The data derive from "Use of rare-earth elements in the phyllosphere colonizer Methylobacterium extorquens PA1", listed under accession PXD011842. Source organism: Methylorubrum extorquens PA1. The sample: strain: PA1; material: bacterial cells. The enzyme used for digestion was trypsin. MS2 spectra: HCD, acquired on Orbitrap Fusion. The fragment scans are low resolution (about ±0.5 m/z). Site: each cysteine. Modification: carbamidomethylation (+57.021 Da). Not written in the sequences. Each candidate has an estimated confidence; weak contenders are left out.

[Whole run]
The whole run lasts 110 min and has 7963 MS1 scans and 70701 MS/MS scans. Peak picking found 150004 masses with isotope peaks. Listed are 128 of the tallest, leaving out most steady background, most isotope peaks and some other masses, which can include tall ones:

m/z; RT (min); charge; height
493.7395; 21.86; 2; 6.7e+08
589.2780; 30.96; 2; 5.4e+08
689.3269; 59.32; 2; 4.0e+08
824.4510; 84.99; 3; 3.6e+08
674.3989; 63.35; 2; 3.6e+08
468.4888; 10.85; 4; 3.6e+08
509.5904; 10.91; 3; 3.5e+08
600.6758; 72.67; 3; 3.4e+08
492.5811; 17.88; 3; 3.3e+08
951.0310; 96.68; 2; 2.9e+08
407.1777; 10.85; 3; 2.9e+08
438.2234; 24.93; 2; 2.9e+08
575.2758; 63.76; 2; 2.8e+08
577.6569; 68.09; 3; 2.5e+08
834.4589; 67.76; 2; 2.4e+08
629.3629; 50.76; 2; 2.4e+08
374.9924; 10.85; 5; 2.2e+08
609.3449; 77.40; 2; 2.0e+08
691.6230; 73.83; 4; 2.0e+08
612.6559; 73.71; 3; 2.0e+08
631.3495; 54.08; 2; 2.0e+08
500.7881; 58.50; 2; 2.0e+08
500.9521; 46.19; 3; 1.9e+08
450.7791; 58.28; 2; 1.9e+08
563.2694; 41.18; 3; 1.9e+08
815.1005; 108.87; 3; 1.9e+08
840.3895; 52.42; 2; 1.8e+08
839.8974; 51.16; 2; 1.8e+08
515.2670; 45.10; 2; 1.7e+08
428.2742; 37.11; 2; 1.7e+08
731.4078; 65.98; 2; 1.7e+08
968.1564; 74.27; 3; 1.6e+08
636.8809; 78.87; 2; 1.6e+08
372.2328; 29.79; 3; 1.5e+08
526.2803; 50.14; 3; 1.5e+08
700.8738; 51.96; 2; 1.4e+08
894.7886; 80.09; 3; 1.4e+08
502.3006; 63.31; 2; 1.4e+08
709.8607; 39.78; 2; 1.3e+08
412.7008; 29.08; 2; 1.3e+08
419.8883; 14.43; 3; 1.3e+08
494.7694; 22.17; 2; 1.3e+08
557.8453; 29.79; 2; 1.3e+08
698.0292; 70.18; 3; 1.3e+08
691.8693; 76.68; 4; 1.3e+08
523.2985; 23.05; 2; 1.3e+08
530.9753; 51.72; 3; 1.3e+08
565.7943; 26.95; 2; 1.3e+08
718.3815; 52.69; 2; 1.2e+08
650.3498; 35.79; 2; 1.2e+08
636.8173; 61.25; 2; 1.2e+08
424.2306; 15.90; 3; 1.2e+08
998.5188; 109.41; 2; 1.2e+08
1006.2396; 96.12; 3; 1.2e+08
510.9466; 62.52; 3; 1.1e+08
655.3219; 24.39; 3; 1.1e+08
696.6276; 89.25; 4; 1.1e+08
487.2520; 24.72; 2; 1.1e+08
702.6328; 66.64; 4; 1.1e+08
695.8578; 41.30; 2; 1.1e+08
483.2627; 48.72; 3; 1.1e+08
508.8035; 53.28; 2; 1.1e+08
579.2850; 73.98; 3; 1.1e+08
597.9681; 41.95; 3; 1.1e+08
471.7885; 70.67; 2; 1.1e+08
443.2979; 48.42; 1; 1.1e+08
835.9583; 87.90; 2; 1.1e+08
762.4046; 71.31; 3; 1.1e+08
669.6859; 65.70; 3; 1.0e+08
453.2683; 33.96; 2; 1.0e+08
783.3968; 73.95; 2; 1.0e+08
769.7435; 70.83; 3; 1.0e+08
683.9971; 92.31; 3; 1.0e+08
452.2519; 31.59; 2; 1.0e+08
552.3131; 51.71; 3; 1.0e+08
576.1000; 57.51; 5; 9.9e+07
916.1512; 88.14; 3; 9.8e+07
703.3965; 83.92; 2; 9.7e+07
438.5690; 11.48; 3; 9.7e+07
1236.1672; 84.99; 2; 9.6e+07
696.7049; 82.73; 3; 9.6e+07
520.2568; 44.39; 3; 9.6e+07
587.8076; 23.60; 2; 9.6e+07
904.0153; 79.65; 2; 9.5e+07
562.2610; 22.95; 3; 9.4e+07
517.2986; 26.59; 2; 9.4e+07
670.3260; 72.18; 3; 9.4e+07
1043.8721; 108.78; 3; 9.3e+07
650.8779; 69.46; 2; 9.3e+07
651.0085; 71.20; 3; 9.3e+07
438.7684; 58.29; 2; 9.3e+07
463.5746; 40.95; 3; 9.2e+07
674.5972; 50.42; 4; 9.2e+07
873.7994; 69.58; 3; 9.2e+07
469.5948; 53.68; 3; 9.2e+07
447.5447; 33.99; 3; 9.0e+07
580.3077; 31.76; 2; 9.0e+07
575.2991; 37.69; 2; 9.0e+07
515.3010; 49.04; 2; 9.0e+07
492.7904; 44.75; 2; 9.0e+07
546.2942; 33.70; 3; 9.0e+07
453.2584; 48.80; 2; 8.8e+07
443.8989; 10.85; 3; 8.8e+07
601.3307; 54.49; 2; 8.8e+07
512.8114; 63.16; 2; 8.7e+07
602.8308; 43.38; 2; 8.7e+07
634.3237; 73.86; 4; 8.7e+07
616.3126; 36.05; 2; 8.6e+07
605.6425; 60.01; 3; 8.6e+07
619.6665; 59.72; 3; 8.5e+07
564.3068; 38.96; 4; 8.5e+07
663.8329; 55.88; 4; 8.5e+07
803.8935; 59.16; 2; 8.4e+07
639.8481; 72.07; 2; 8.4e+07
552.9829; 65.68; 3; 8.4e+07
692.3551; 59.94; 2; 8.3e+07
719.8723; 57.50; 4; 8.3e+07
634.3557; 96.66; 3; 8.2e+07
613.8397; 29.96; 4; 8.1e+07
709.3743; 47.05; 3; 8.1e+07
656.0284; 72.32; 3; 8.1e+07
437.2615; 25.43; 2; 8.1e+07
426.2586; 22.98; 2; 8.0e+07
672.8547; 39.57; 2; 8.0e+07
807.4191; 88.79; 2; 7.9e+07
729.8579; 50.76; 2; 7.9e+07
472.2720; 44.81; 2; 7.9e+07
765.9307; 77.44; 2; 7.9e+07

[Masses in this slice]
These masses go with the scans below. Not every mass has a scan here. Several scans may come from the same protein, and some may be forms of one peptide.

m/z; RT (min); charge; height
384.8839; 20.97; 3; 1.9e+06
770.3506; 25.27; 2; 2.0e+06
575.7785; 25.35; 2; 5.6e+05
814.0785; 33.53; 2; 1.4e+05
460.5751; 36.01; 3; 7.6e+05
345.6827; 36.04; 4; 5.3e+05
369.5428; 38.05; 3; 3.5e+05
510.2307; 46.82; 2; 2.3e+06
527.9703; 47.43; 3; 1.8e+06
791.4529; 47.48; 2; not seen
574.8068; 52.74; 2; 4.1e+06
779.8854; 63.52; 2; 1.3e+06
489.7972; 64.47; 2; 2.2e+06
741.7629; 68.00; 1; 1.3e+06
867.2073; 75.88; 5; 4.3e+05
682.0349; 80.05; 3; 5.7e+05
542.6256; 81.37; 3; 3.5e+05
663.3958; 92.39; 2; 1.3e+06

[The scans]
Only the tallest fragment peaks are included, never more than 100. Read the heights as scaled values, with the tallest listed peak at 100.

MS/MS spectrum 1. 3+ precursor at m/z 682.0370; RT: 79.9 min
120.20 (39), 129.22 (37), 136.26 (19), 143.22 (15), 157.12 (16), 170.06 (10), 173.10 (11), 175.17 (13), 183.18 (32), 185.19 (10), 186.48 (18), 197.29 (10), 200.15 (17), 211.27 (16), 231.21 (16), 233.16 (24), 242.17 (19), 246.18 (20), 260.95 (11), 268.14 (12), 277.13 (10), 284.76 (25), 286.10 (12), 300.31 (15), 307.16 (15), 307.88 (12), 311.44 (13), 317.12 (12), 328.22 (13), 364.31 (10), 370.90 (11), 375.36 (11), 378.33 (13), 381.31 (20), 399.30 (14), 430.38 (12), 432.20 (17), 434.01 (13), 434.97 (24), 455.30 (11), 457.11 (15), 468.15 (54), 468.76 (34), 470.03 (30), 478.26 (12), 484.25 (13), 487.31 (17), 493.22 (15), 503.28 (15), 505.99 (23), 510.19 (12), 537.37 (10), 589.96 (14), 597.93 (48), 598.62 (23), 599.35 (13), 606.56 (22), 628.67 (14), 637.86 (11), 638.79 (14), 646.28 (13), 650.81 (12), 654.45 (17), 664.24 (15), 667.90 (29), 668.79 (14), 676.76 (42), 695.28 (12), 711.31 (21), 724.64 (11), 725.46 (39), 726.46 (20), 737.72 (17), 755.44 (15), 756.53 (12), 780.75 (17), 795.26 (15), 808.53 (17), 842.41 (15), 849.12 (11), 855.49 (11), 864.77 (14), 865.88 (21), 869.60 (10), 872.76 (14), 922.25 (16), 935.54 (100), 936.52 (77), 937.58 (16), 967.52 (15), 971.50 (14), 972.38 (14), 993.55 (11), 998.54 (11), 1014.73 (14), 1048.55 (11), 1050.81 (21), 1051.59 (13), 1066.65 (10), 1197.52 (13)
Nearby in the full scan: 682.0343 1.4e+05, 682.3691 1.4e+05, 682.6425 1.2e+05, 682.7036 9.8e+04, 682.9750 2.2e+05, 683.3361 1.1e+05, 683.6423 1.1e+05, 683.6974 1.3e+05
Peaks accounted for: -
Candidate sequences: unidentified

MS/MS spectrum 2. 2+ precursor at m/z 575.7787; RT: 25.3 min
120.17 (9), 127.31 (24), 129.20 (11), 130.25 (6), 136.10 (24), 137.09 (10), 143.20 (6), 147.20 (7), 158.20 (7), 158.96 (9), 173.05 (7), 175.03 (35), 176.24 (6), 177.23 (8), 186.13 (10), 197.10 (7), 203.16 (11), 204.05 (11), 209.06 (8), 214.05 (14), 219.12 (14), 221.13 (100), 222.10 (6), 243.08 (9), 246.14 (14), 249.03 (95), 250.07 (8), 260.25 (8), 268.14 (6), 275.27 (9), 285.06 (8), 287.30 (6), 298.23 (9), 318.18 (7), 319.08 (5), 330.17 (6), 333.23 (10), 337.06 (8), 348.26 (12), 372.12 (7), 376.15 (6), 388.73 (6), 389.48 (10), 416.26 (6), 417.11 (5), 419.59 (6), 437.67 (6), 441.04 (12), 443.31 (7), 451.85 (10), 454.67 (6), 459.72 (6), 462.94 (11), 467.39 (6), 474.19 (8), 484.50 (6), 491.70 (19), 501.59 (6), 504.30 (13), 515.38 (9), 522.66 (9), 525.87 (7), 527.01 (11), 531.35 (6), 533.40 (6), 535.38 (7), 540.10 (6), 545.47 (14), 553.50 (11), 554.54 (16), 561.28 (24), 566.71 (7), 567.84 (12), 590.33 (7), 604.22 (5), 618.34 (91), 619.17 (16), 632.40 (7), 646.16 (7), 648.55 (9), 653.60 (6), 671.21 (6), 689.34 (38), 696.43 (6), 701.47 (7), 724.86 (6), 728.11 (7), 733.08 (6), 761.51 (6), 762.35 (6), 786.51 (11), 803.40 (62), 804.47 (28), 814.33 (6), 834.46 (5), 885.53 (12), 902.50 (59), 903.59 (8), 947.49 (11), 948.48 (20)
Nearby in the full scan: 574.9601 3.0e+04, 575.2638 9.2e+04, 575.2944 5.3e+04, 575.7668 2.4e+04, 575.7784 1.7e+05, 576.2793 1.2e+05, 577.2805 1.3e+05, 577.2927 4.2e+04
Peaks accounted for:
  175.03 y1 +R
  246.14 y2 +A
  504.30 y4 +EE
  561.28 y5 +G
  618.34 y6 +G
  689.34 y7 +A
  803.40 y8 +N
  902.50 y9 +V
  451.85 y9^2+
  249.03 b2 +TF
  348.26 b3 +V
  533.40 b5 +NA
  590.33 b6 +G
  158.20 y1-NH3
  330.17 b3-H2O
  515.38 b5-H2O
  221.13 a2
  948.48 a10
  120.17 imm F
  619.17 y6 13C
  804.47 y8 13C
  903.59 y9 13C
Candidate sequences: {"TFVNAGGEEAR": "99%"}
Protein: Uncharacterized protein (KEC54_18175, A0AAX3WAZ2, Methylorubrum extorquens)

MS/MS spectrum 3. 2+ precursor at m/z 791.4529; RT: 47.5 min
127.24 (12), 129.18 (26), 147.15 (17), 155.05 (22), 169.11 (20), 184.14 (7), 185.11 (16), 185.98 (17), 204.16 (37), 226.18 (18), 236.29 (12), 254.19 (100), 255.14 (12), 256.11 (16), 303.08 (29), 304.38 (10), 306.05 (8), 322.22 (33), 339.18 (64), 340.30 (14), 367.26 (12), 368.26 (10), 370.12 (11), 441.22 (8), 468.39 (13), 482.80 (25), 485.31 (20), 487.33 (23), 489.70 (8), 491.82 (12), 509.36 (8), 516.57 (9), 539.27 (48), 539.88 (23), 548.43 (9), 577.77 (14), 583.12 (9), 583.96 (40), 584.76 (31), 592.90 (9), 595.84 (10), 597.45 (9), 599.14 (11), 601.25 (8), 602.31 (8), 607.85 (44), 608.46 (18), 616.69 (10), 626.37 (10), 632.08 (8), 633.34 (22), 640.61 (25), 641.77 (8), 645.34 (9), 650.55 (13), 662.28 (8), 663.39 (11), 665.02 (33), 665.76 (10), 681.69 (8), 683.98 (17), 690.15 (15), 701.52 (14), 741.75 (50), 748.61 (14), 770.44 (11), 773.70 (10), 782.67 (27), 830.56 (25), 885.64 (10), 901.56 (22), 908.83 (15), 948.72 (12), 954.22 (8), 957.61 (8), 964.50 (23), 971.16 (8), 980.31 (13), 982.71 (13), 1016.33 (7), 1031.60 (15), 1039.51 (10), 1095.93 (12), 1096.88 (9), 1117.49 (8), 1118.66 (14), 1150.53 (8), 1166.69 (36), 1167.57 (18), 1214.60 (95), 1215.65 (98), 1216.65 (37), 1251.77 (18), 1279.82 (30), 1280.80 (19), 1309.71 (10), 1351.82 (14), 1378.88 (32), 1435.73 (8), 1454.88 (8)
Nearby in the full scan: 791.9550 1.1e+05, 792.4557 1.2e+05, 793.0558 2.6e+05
Peaks accounted for:
  147.15 y1 +K
  204.16 y2 +G
  303.08 y3 +V
  487.33 y5 +AI
  701.52 y7 +TI
  256.11 b2 +VR
  370.12 b3 +N
  441.22 b8^2+
  982.71 b9 +T
  1166.69 b11 +IA
  583.96 b11^2+
  1279.82 b12 +I
  1378.88 b13 +V
  1435.73 b14 +G
  129.18 y1-H2O
  1309.71 y13-NH3
  964.50 b9-H2O
  1167.57 b11 13C
  1280.80 b12 13C
Candidate sequences: {"VRNPEGEVTIAIVGK": "99%"}
Protein: CTP synthase (pyrG, B7KUU9, Methylorubrum extorquens)

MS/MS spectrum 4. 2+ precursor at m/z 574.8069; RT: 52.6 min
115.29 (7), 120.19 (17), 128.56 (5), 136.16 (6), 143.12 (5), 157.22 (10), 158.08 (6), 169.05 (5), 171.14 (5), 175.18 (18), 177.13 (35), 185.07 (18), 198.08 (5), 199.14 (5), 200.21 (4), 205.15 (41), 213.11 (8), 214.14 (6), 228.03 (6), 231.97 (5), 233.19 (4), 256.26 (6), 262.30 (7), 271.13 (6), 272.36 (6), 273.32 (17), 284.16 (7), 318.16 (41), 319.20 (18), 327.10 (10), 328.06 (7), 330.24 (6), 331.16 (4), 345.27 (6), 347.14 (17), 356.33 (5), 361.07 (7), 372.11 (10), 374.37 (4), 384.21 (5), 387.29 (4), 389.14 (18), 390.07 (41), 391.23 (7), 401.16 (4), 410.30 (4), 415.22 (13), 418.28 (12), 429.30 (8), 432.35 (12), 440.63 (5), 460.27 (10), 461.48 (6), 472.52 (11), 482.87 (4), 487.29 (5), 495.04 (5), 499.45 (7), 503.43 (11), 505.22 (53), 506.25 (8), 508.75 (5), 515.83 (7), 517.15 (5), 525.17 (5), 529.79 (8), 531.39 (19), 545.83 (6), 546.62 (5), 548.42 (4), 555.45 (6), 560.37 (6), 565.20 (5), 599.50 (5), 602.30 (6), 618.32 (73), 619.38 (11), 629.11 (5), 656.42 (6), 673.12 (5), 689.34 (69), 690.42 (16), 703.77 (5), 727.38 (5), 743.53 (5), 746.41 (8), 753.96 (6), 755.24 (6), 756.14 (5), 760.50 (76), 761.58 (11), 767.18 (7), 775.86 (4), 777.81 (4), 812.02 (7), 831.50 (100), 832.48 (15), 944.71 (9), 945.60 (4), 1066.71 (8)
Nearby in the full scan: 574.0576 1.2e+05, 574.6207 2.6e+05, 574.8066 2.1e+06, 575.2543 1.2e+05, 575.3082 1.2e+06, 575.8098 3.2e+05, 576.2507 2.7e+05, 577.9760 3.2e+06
Peaks accounted for:
  175.18 y1 +R
  262.30 y2 +S
  390.07 y3 +Q
  505.22 y4 +D
  618.32 y5 +I
  689.34 y6 +A
  760.50 y7 +A
  831.50 y8 +A
  944.71 y9 +I
  205.15 b2 +GF
  318.16 b3 +I
  389.14 b4 +A
  460.27 b5 +A
  531.39 b6 +A
  157.22 y1-H2O
  487.29 y4-H2O
  177.13 a2
  120.19 imm F
  391.23 y3 13C
  506.25 y4 13C
  619.38 y5 13C
  690.42 y6 13C
  761.58 y7 13C
  832.48 y8 13C
  945.60 y9 13C
Candidate sequences: {"GFIAAAIDQSR": "99%"}
Protein: CTP synthase (pyrG, B7KUU9, Methylorubrum extorquens)

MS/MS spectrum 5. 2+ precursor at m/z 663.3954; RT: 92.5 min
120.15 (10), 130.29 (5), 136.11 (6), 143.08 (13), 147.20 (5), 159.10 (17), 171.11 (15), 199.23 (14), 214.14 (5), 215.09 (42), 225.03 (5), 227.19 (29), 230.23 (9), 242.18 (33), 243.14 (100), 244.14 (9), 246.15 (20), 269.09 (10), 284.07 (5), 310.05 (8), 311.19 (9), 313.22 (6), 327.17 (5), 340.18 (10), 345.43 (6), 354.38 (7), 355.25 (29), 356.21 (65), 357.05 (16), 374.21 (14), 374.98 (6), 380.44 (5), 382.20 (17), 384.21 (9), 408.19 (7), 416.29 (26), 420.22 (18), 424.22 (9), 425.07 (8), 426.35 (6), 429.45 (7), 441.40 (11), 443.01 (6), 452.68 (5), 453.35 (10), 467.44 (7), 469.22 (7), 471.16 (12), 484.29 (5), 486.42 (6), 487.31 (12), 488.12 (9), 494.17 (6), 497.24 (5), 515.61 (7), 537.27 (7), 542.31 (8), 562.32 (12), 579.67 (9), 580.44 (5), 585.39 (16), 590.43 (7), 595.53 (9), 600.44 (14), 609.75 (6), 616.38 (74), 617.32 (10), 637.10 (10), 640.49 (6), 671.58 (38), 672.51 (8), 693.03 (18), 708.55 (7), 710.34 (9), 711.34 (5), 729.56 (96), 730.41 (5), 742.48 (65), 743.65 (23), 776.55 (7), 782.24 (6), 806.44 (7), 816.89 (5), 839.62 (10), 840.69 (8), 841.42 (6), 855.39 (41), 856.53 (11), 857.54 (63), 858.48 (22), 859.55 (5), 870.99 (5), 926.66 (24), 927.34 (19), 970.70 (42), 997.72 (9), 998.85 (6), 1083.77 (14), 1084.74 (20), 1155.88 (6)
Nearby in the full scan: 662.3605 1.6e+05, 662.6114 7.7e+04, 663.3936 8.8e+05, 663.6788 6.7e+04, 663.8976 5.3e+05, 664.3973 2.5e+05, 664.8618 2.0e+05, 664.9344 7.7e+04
Peaks accounted for:
  246.15 y2 +AR
  374.21 y3 +Q
  487.31 y4 +L
  600.44 y5 +L
  671.58 y6 +A
  742.48 y7 +A
  855.39 y8 +L
  926.66 y9 +A
  997.72 y10 +A
  1084.74 y11 +S
  1155.88 y12 +A
  171.11 b2 +GL
  242.18 b3 +A
  471.16 b6 +SAA
  839.62 b10
  356.21 y3-H2O
  469.22 y4-H2O
  311.19 b4-H2O
  382.20 b5-H2O
  453.35 b6-H2O
  708.55 b9-H2O
  143.08 a2
  214.14 a3
  357.05 y3-H2O 13C
  672.51 y6 13C
  743.65 y7 13C
  856.53 y8 13C
  998.85 y10 13C
Candidate sequences: {"GLASAALAALLQAR": "90%"}
Protein: CTP synthase (pyrG, B7KUU9, Methylorubrum extorquens)

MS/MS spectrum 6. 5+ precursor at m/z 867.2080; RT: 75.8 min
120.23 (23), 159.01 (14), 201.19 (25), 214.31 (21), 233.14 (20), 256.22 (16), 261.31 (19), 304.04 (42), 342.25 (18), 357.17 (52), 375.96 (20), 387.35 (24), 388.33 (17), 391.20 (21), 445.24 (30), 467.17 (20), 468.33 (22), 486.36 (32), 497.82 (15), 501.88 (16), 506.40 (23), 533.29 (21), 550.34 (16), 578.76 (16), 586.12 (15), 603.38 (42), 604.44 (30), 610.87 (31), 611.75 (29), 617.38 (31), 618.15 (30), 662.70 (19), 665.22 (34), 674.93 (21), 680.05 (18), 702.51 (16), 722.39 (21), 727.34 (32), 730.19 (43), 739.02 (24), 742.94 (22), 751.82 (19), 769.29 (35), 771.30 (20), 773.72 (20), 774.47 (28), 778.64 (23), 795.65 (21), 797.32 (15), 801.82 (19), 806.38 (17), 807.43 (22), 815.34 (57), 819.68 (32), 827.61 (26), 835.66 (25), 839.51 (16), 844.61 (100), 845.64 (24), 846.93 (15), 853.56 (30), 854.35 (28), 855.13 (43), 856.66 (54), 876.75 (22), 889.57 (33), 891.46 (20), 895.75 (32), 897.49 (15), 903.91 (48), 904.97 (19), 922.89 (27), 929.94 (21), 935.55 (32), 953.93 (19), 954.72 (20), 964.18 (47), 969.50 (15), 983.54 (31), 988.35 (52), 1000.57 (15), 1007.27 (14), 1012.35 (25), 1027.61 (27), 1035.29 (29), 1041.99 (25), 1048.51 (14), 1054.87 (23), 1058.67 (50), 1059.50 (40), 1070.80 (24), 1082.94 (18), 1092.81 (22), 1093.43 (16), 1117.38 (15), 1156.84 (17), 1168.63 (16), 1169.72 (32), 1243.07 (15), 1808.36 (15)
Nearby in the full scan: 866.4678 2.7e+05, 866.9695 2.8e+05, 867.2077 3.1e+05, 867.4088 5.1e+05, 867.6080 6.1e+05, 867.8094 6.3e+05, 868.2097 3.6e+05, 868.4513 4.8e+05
Peaks accounted for:
  304.04 y2 +ER
  467.17 y3 +Y
  774.47 y6 +LGH
  889.57 y7 +D
  445.24 y7^2+
  501.88 y8^2+ +L
  1117.38 y9 +D
  853.56 y15^2+
  903.91 y16^2+ +T
  1169.72 y21^2+
  1007.27 y27^3+
  357.17 b3 +KLD
  617.38 b5 +PY
  844.61 b7 +LN
  1058.67 b9 +VD
  815.34 b15^2+
  876.75 b24^3+
  214.31 a2
  120.23 imm F
  845.64 b7 13C
  1059.50 b9 13C
Candidate sequences: {"KLDPYLNVDPGTMSPTQHGEVFVTDDGAETDLDLGHYER": "98%"}
Protein: CTP synthase (pyrG, B7KUU9, Methylorubrum extorquens)

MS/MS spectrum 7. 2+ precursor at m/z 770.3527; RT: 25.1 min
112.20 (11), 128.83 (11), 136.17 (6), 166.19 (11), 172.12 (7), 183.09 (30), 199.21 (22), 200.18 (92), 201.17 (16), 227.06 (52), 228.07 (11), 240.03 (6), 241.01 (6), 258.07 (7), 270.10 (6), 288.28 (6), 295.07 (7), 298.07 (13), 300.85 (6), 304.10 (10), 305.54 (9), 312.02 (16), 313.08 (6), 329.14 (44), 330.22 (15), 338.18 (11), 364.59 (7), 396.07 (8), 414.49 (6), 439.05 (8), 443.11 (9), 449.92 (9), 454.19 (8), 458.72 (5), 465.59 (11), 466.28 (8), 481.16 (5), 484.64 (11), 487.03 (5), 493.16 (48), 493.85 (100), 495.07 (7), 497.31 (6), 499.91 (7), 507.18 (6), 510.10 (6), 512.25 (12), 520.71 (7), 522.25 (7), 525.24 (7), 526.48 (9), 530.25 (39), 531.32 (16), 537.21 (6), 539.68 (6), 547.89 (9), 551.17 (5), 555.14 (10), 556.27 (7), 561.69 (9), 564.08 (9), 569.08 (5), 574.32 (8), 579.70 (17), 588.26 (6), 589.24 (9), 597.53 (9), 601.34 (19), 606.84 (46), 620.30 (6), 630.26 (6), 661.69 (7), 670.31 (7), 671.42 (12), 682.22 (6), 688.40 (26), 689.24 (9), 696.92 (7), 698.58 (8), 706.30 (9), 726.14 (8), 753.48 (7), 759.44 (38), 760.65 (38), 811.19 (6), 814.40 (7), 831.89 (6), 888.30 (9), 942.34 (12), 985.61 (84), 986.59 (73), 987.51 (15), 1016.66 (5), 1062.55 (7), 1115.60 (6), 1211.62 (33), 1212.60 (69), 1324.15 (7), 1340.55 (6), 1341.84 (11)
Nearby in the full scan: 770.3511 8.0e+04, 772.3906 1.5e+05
Peaks accounted for:
  304.10 y2 +ER
  530.25 y4 +PE
  601.34 y5 +A
  688.40 y6 +S
  759.44 y7 +A
  985.61 y9 +PE
  493.16 y9^2+
  1211.62 y11 +PE
  200.18 b2 +AQ
  329.14 b3 +E
  512.25 y4-H2O
  670.31 y6-H2O
  597.53 y11-H2O^2+
  183.09 b2-NH3
  537.21 b5-H2O
  172.12 a2
  753.48 a7
  531.32 y4 13C
  689.24 y6 13C
Candidate sequences: {"AQEPEPEASAPEER": "99%"}
Protein: Uncharacterized protein (KEC54_18175, A0AAX3WAZ2, Methylorubrum extorquens)

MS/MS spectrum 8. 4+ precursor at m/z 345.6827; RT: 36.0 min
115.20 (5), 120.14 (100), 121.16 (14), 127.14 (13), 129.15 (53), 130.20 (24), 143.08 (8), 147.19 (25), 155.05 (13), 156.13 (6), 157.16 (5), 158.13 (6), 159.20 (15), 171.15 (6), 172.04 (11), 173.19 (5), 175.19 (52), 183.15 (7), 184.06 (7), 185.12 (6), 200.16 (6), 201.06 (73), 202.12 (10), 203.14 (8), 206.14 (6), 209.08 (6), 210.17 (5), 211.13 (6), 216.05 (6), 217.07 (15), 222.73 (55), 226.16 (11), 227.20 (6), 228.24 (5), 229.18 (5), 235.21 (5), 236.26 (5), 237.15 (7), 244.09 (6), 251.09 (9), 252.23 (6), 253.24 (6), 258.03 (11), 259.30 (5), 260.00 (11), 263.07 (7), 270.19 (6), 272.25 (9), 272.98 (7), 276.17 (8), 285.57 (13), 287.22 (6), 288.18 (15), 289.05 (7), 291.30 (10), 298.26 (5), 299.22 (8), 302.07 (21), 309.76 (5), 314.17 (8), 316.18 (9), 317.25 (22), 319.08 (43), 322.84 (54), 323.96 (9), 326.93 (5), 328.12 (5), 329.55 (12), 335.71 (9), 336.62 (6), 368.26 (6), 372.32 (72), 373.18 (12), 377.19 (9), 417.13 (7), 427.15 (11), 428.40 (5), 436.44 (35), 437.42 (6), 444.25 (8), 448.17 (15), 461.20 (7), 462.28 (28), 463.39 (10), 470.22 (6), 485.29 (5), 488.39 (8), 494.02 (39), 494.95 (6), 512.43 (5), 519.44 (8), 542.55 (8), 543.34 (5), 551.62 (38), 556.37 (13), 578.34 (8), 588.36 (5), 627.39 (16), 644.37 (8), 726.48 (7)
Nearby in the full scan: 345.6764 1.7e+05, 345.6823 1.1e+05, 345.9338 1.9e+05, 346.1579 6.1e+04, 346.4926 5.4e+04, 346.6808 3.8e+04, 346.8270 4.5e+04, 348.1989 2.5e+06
Peaks accounted for:
  175.19 y1 +R
  444.25 y3 +LR
  222.73 y3^2+
  644.37 y5 +AE
  322.84 y5^2+
  372.32 y6^2+ +V
  436.44 y7^2+ +K
  494.02 y8^2+ +D
  551.62 y9^2+ +D
  319.08 b5^2+
  251.09 a2
  120.14 imm F
Candidate sequences: {"MFDDKVAELRR": "99%"}
Protein: Orf3 (P71515, Methylorubrum extorquens)

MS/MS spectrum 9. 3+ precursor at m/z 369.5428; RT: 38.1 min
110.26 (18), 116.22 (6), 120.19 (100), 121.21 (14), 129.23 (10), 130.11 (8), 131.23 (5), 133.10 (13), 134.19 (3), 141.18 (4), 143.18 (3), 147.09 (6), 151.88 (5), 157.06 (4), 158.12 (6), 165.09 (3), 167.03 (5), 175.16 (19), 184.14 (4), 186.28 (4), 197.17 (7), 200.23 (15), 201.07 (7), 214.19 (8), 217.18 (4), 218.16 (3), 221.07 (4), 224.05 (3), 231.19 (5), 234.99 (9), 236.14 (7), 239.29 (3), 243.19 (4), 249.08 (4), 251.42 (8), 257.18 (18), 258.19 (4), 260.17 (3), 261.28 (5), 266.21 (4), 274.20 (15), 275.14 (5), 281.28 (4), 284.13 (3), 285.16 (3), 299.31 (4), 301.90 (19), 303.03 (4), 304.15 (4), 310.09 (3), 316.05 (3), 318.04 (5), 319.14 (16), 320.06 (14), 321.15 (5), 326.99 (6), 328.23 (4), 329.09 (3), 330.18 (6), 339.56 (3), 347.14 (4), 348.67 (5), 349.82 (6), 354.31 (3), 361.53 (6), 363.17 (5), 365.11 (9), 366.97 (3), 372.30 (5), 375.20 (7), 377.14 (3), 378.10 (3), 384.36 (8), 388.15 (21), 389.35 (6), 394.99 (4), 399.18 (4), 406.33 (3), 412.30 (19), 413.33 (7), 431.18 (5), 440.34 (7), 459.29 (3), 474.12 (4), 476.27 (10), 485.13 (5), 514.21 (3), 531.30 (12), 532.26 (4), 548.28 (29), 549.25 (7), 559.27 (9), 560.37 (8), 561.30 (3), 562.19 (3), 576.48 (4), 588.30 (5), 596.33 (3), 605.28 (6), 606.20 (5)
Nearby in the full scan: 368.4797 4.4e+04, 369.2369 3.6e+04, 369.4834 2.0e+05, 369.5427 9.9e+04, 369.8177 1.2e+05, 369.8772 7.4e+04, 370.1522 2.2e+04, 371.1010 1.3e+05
Peaks accounted for:
  175.16 y1 +R
  274.20 y2 +V
  388.15 y3 +N
  548.28 y4 +C
  299.31 b3 +KLG
  412.30 b4 +L
  559.27 b5 +F
  257.18 y2-NH3
  214.19 a2
  120.19 imm F
  413.33 b4 13C
  549.25 y4 13C
Candidate sequences: {"KLGLFCNVR": "90%"}
Protein: CTP synthase (pyrG, B7KUU9, Methylorubrum extorquens)

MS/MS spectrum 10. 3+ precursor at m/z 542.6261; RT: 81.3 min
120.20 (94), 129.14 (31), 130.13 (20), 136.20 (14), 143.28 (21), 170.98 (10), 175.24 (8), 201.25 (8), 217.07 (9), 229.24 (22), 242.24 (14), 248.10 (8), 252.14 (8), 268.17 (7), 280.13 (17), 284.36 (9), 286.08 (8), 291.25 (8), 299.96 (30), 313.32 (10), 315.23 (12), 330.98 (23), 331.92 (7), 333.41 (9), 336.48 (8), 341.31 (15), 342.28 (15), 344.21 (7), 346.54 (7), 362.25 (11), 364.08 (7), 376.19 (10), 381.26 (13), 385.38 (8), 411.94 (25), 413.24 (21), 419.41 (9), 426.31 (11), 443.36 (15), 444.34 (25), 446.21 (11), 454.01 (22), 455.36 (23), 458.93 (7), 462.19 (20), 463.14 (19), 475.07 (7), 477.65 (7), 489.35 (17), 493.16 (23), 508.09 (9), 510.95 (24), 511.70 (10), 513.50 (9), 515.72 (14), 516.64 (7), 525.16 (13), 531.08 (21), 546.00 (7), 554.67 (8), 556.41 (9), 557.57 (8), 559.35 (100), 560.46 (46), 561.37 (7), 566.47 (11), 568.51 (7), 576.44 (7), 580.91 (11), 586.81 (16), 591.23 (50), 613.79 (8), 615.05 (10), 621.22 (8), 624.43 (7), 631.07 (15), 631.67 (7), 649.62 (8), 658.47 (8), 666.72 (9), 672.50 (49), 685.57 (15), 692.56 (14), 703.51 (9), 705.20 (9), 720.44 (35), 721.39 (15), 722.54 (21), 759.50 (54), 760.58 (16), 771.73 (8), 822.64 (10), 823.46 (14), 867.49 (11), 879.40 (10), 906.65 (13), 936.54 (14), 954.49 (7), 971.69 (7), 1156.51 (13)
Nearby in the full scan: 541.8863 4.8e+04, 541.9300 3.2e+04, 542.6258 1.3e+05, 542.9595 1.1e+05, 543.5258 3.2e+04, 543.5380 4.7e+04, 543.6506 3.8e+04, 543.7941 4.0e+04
Peaks accounted for:
  462.19 y4
  559.35 y5 +P
  672.50 y6 +L
  759.50 y7 +S
  906.65 y8 +F
  454.01 y8^2+
  591.23 b5
  720.44 b6 +E
  867.49 b7 +F
  954.49 b8 +S
  477.65 b8^2+
  129.14 y1-H2O
  242.24 y2-H2O
  426.31 b4-H2O
  444.34 b4 or y4-H2O
  120.20 imm F
  560.46 y5 13C
  721.39 b6 13C
  760.58 y7 13C
Candidate sequences: {"KTDVFEFSLPMALK": "99%"}
Protein: Undecaprenyl-diphosphatase (uppP, A0AAX3WPZ5, Methylorubrum extorquens)

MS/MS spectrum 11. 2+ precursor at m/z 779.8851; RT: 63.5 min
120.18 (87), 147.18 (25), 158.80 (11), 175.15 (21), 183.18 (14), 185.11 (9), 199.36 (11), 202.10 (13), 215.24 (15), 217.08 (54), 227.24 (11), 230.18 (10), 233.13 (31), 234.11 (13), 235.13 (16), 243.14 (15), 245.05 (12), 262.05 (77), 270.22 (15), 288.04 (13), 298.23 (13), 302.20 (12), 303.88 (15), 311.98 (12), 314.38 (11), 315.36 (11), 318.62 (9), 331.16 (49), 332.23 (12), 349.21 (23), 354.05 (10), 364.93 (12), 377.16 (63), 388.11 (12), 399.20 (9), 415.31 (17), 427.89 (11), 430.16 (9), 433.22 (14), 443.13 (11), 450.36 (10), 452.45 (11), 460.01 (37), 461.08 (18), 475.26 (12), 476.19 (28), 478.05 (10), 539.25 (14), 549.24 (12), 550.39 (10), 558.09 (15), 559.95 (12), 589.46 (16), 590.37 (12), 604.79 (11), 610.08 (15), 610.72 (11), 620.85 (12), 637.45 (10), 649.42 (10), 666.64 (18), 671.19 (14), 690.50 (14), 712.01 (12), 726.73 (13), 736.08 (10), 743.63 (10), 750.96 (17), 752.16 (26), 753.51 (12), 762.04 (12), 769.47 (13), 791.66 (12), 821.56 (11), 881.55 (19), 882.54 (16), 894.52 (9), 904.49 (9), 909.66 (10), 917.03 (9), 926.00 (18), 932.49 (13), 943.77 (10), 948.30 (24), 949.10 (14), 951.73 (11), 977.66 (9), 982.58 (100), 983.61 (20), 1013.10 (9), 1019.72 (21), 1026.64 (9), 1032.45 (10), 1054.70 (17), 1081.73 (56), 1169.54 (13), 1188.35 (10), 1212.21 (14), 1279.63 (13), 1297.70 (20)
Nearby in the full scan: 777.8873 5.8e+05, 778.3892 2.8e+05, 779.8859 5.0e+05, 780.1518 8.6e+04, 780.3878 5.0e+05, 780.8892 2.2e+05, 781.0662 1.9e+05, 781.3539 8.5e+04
Peaks accounted for:
  147.18 y1 +K
  377.16 y3 +TE
  476.19 y4 +V
  589.46 y5 +L
  881.55 y7 +EY
  982.58 y8 +T
  1081.73 y9 +V
  1297.70 y11 +SE
  262.05 b2 +FN
  349.21 b3 +S
  478.05 b4 +E
  245.05 b2-NH3
  331.16 b3-H2O
  549.24 a5
  983.61 y8 13C
Candidate sequences: {"FNSEVTEYLVTEK": "99%"}
Protein: Glutathione S-transferase family protein (KEC54_13395, A0AAX3WQE4, Methylorubrum extorquens)

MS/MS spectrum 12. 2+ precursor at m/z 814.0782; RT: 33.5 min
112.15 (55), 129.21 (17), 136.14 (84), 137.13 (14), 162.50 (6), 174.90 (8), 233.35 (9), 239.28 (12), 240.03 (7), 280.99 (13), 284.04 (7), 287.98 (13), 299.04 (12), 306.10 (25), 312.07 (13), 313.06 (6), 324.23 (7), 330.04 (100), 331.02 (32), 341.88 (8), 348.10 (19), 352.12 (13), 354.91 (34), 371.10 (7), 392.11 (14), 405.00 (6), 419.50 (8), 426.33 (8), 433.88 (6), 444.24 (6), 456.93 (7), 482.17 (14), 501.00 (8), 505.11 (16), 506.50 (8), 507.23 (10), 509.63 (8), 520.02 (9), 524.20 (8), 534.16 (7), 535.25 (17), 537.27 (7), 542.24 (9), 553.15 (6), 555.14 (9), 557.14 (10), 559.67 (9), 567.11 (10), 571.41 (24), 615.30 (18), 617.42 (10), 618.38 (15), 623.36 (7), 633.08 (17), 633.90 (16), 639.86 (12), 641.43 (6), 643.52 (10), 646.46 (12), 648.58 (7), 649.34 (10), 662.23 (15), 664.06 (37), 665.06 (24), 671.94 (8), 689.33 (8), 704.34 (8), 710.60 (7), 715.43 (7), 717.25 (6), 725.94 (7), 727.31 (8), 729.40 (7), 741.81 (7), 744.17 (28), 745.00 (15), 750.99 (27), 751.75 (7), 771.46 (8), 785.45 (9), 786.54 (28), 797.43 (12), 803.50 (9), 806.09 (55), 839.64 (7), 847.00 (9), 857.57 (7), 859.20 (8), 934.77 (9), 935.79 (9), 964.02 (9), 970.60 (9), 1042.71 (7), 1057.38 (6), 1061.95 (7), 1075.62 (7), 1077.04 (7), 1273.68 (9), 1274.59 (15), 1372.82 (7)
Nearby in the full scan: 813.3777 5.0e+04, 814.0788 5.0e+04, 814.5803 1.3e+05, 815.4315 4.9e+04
Peaks accounted for: -
Candidate sequences: none found

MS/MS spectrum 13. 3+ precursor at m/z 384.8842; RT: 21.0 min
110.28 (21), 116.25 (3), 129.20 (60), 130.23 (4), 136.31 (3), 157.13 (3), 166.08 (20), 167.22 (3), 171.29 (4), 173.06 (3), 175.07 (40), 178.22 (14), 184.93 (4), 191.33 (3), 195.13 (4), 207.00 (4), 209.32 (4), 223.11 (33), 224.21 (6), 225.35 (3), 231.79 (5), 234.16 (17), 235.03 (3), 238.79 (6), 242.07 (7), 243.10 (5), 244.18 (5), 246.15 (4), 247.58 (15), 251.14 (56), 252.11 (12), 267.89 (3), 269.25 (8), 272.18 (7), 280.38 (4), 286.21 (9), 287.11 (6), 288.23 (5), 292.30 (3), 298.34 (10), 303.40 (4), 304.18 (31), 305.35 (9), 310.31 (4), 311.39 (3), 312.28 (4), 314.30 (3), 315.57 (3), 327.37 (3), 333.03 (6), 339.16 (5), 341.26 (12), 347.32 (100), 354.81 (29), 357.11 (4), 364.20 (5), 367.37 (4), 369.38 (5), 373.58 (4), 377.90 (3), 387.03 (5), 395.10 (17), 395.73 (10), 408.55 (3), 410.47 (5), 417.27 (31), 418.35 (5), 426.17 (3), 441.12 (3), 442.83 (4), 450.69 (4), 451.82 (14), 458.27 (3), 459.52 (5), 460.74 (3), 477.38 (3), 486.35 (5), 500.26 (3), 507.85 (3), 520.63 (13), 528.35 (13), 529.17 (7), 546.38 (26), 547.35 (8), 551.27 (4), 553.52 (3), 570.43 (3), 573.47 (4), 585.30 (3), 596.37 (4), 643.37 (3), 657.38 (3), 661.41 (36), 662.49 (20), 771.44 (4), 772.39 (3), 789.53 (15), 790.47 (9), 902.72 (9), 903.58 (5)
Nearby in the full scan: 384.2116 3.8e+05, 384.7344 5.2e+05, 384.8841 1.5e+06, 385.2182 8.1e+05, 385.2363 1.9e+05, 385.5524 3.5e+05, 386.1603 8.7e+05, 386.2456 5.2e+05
Peaks accounted for:
  175.07 y1 +R
  304.18 y2 +E
  417.27 y3 +I
  546.38 y4 +E
  661.41 y5 +D
  789.53 y6 +K
  395.10 y6^2+
  902.72 y7 +L
  451.82 y7^2+
  520.63 y8^2+ +H
  347.32 y8^3+
  251.14 b2 +LH
  364.20 b3 +L
  286.21 y2-H2O
  528.35 y4-H2O
  223.11 a2
  110.28 imm H
  418.35 y3 13C
  547.35 y4 13C
  662.49 y5 13C
  790.47 y6 13C
  903.58 y7 13C
Candidate sequences: {"LHLKDEIER": "99%"}
Protein: DUF465 domain-containing protein (BK022_16775, A0A1S1P3E3, Methylorubrum extorquens)

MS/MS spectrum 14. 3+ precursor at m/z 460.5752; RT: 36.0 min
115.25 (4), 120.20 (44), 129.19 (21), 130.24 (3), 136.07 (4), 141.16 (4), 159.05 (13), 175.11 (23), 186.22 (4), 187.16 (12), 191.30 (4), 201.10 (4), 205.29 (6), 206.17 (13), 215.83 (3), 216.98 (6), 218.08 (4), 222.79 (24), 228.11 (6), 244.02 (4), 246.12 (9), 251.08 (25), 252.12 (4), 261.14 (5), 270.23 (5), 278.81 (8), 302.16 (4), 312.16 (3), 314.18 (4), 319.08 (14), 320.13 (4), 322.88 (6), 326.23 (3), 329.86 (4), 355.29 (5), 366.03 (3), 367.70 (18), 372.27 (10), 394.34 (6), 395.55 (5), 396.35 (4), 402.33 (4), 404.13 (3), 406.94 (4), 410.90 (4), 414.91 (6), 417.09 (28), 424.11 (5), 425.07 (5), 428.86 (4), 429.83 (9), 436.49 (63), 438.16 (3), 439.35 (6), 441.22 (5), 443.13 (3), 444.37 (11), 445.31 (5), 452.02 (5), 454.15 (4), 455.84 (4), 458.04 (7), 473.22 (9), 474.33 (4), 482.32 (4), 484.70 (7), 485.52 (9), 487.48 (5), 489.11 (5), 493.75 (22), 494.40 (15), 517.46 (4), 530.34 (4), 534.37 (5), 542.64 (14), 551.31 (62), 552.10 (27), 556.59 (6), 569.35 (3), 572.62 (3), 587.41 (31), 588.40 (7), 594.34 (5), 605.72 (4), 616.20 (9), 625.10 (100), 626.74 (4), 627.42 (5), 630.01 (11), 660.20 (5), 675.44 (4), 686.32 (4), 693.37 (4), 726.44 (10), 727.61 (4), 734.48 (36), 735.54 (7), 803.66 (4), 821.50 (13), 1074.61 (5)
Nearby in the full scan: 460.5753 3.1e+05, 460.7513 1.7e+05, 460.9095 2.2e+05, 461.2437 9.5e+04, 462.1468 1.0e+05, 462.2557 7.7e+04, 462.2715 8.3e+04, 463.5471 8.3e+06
The same neutral mass as scan 8, in a different charge state and at about the same time. Shared peaks include scan 8's b5^2+, y1, y3, y3^2+, y6^2+, y7^2+, y8^2+ and y9^2+.
Peaks accounted for:
  175.11 y1 +R
  444.37 y3 +LR
  222.79 y3^2+
  372.27 y6^2+ +VAE
  436.49 y7^2+ +K
  493.75 y8^2+ +D
  551.31 y9^2+ +D
  625.10 y10^2+ +F
  417.09 y10^3+
  319.08 b5^2+
  726.44 y6-NH3
  261.14 b2-H2O
  251.08 a2
  120.20 imm F
  727.61 y6-NH3 13C
Candidate sequences: {"MFDDKVAELRR": "99%"}
Protein: Orf3 (P71515, Methylorubrum extorquens)

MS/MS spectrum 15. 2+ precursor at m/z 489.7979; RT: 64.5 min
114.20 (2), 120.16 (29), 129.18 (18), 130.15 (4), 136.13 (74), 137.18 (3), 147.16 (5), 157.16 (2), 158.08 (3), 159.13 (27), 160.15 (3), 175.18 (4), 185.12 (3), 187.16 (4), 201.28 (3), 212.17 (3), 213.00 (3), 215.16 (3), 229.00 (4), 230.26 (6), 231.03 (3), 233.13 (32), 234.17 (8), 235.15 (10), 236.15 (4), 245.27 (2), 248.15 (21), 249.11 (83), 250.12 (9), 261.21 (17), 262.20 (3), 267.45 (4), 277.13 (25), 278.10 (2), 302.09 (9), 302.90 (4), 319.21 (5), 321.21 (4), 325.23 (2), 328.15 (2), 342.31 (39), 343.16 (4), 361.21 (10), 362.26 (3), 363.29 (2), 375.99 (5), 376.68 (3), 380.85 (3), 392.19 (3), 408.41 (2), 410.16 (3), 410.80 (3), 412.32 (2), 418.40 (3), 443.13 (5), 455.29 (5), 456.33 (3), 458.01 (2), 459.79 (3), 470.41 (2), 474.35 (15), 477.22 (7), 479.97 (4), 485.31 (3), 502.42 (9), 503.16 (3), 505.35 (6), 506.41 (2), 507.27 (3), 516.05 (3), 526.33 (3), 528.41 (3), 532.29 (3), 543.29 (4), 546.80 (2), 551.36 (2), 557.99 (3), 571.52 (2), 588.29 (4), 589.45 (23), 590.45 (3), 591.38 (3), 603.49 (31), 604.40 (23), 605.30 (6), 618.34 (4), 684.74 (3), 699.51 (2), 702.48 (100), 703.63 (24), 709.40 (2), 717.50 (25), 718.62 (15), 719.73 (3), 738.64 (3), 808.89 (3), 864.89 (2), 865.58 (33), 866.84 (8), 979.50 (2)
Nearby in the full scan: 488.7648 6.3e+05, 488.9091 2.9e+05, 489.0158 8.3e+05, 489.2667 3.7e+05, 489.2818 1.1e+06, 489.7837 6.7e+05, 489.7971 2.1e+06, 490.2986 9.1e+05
Peaks accounted for:
  147.16 y1 +K
  248.15 y2 +T
  361.21 y3 +I
  474.35 y4 +I
  589.45 y5 +D
  702.48 y6 +L
  865.58 y7 +Y
  277.13 b2 +IY
  505.35 b4 +LD
  618.34 b5 +I
  129.18 y1-H2O
  249.11 a2
  136.13 imm Y
  506.41 b4 13C
  590.45 y5 13C
  703.63 y6 13C
Candidate sequences: {"IYLDIITK": "99%"}
Protein: CTP synthase (pyrG, B7KUU9, Methylorubrum extorquens)

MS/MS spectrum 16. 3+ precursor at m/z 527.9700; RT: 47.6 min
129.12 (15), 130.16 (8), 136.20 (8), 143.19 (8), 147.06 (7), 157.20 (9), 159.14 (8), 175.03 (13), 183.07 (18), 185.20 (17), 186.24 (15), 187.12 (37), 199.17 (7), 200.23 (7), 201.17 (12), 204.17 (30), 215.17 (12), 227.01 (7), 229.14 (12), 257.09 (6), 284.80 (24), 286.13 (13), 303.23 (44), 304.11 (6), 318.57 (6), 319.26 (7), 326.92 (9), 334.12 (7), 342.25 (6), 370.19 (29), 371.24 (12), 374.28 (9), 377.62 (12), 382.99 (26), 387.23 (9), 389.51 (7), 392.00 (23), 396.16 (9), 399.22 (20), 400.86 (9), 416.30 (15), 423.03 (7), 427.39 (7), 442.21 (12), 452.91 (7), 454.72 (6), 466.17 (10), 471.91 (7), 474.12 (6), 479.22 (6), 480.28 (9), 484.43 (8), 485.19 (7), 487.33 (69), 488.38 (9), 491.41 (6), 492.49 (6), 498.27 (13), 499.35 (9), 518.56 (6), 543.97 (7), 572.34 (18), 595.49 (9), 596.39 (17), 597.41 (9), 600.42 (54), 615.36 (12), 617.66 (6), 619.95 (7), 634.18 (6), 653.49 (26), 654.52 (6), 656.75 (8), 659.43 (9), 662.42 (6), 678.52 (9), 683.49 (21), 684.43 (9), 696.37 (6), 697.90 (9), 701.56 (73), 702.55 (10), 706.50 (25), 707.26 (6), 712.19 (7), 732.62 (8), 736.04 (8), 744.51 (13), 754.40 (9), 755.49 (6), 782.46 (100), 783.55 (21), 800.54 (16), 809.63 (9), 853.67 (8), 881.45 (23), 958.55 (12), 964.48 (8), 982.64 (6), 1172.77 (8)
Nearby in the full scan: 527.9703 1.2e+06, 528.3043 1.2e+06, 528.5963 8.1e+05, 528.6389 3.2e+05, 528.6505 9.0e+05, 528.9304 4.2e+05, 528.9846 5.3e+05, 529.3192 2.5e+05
Same neutral mass as scan 3, in a different charge state and at about the same time. Recurring here: scan 3's b3, b9, y1, y2, y3, y5 and y7.
Peaks accounted for:
  147.06 y1 +K
  204.17 y2 +G
  303.23 y3 +V
  416.30 y4 +I
  487.33 y5 +A
  600.42 y6 +I
  701.56 y7 +T
  800.54 y8 +V
  400.86 y8^2+
  370.19 b3 +VRN
  596.39 b5 +PE
  653.49 b6 +G
  782.46 b7 +E
  881.45 b8 +V
  982.64 b9 +T
  187.12 y2-NH3
  683.49 y7-H2O
  964.48 b9-H2O
  392.00 b7^2+ or y8-H2O^2+
  488.38 y5 13C
  597.41 b5 13C
  654.52 b6 13C
  684.43 y7-H2O 13C
  702.55 y7 13C
  783.55 b7 13C
Candidate sequences: {"VRNPEGEVTIAIVGK": "99%"}
Protein: CTP synthase (pyrG, B7KUU9, Methylorubrum extorquens)

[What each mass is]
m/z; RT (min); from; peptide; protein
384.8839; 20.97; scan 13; LHLKDEIER; DUF465 domain-containing protein (A0A1S1P3E3)
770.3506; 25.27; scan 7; AQEPEPEASAPEER; Uncharacterized protein (A0AAX3WAZ2)
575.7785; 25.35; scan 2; TFVNAGGEEAR; Uncharacterized protein (A0AAX3WAZ2)
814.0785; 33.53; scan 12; unknown; -
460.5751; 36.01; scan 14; MFDDKVAELRR; Orf3 (P71515)
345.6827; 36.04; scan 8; MFDDKVAELRR; Orf3 (P71515)
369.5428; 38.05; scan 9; KLGLFCNVR; pyrG
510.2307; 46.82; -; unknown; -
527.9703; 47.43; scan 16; VRNPEGEVTIAIVGK; pyrG
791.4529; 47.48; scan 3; VRNPEGEVTIAIVGK; pyrG
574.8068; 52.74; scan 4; GFIAAAIDQSR; pyrG
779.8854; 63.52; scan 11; FNSEVTEYLVTEK; Glutathione S-transferase family protein (A0AAX3WQE4)
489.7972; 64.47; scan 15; IYLDIITK; pyrG
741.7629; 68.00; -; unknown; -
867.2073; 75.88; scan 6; KLDPYLNVDPGTMSPTQHGEVFVTDDGAETDLDLGHYER; pyrG
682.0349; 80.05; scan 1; unknown; -
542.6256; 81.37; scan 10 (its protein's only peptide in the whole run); KTDVFEFSLPMALK; uppP (rests on one peptide)
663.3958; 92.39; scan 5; GLASAALAALLQAR; pyrG

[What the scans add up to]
- Scans 2 and 7: 2 peptides of Uncharacterized protein (KEC54_18175, A0AAX3WAZ2, Methylorubrum extorquens). These scans cover residues 262-275 and 315-325 of its 328 residues.
- Scans 3, 4, 5, 6, 9, 15 and 16: 6 peptides of CTP synthase (pyrG, B7KUU9, Methylorubrum extorquens). These scans cover residues 18-31, 39-77, 94-101, 222-230, 283-297 and 530-540 of its 542 residues.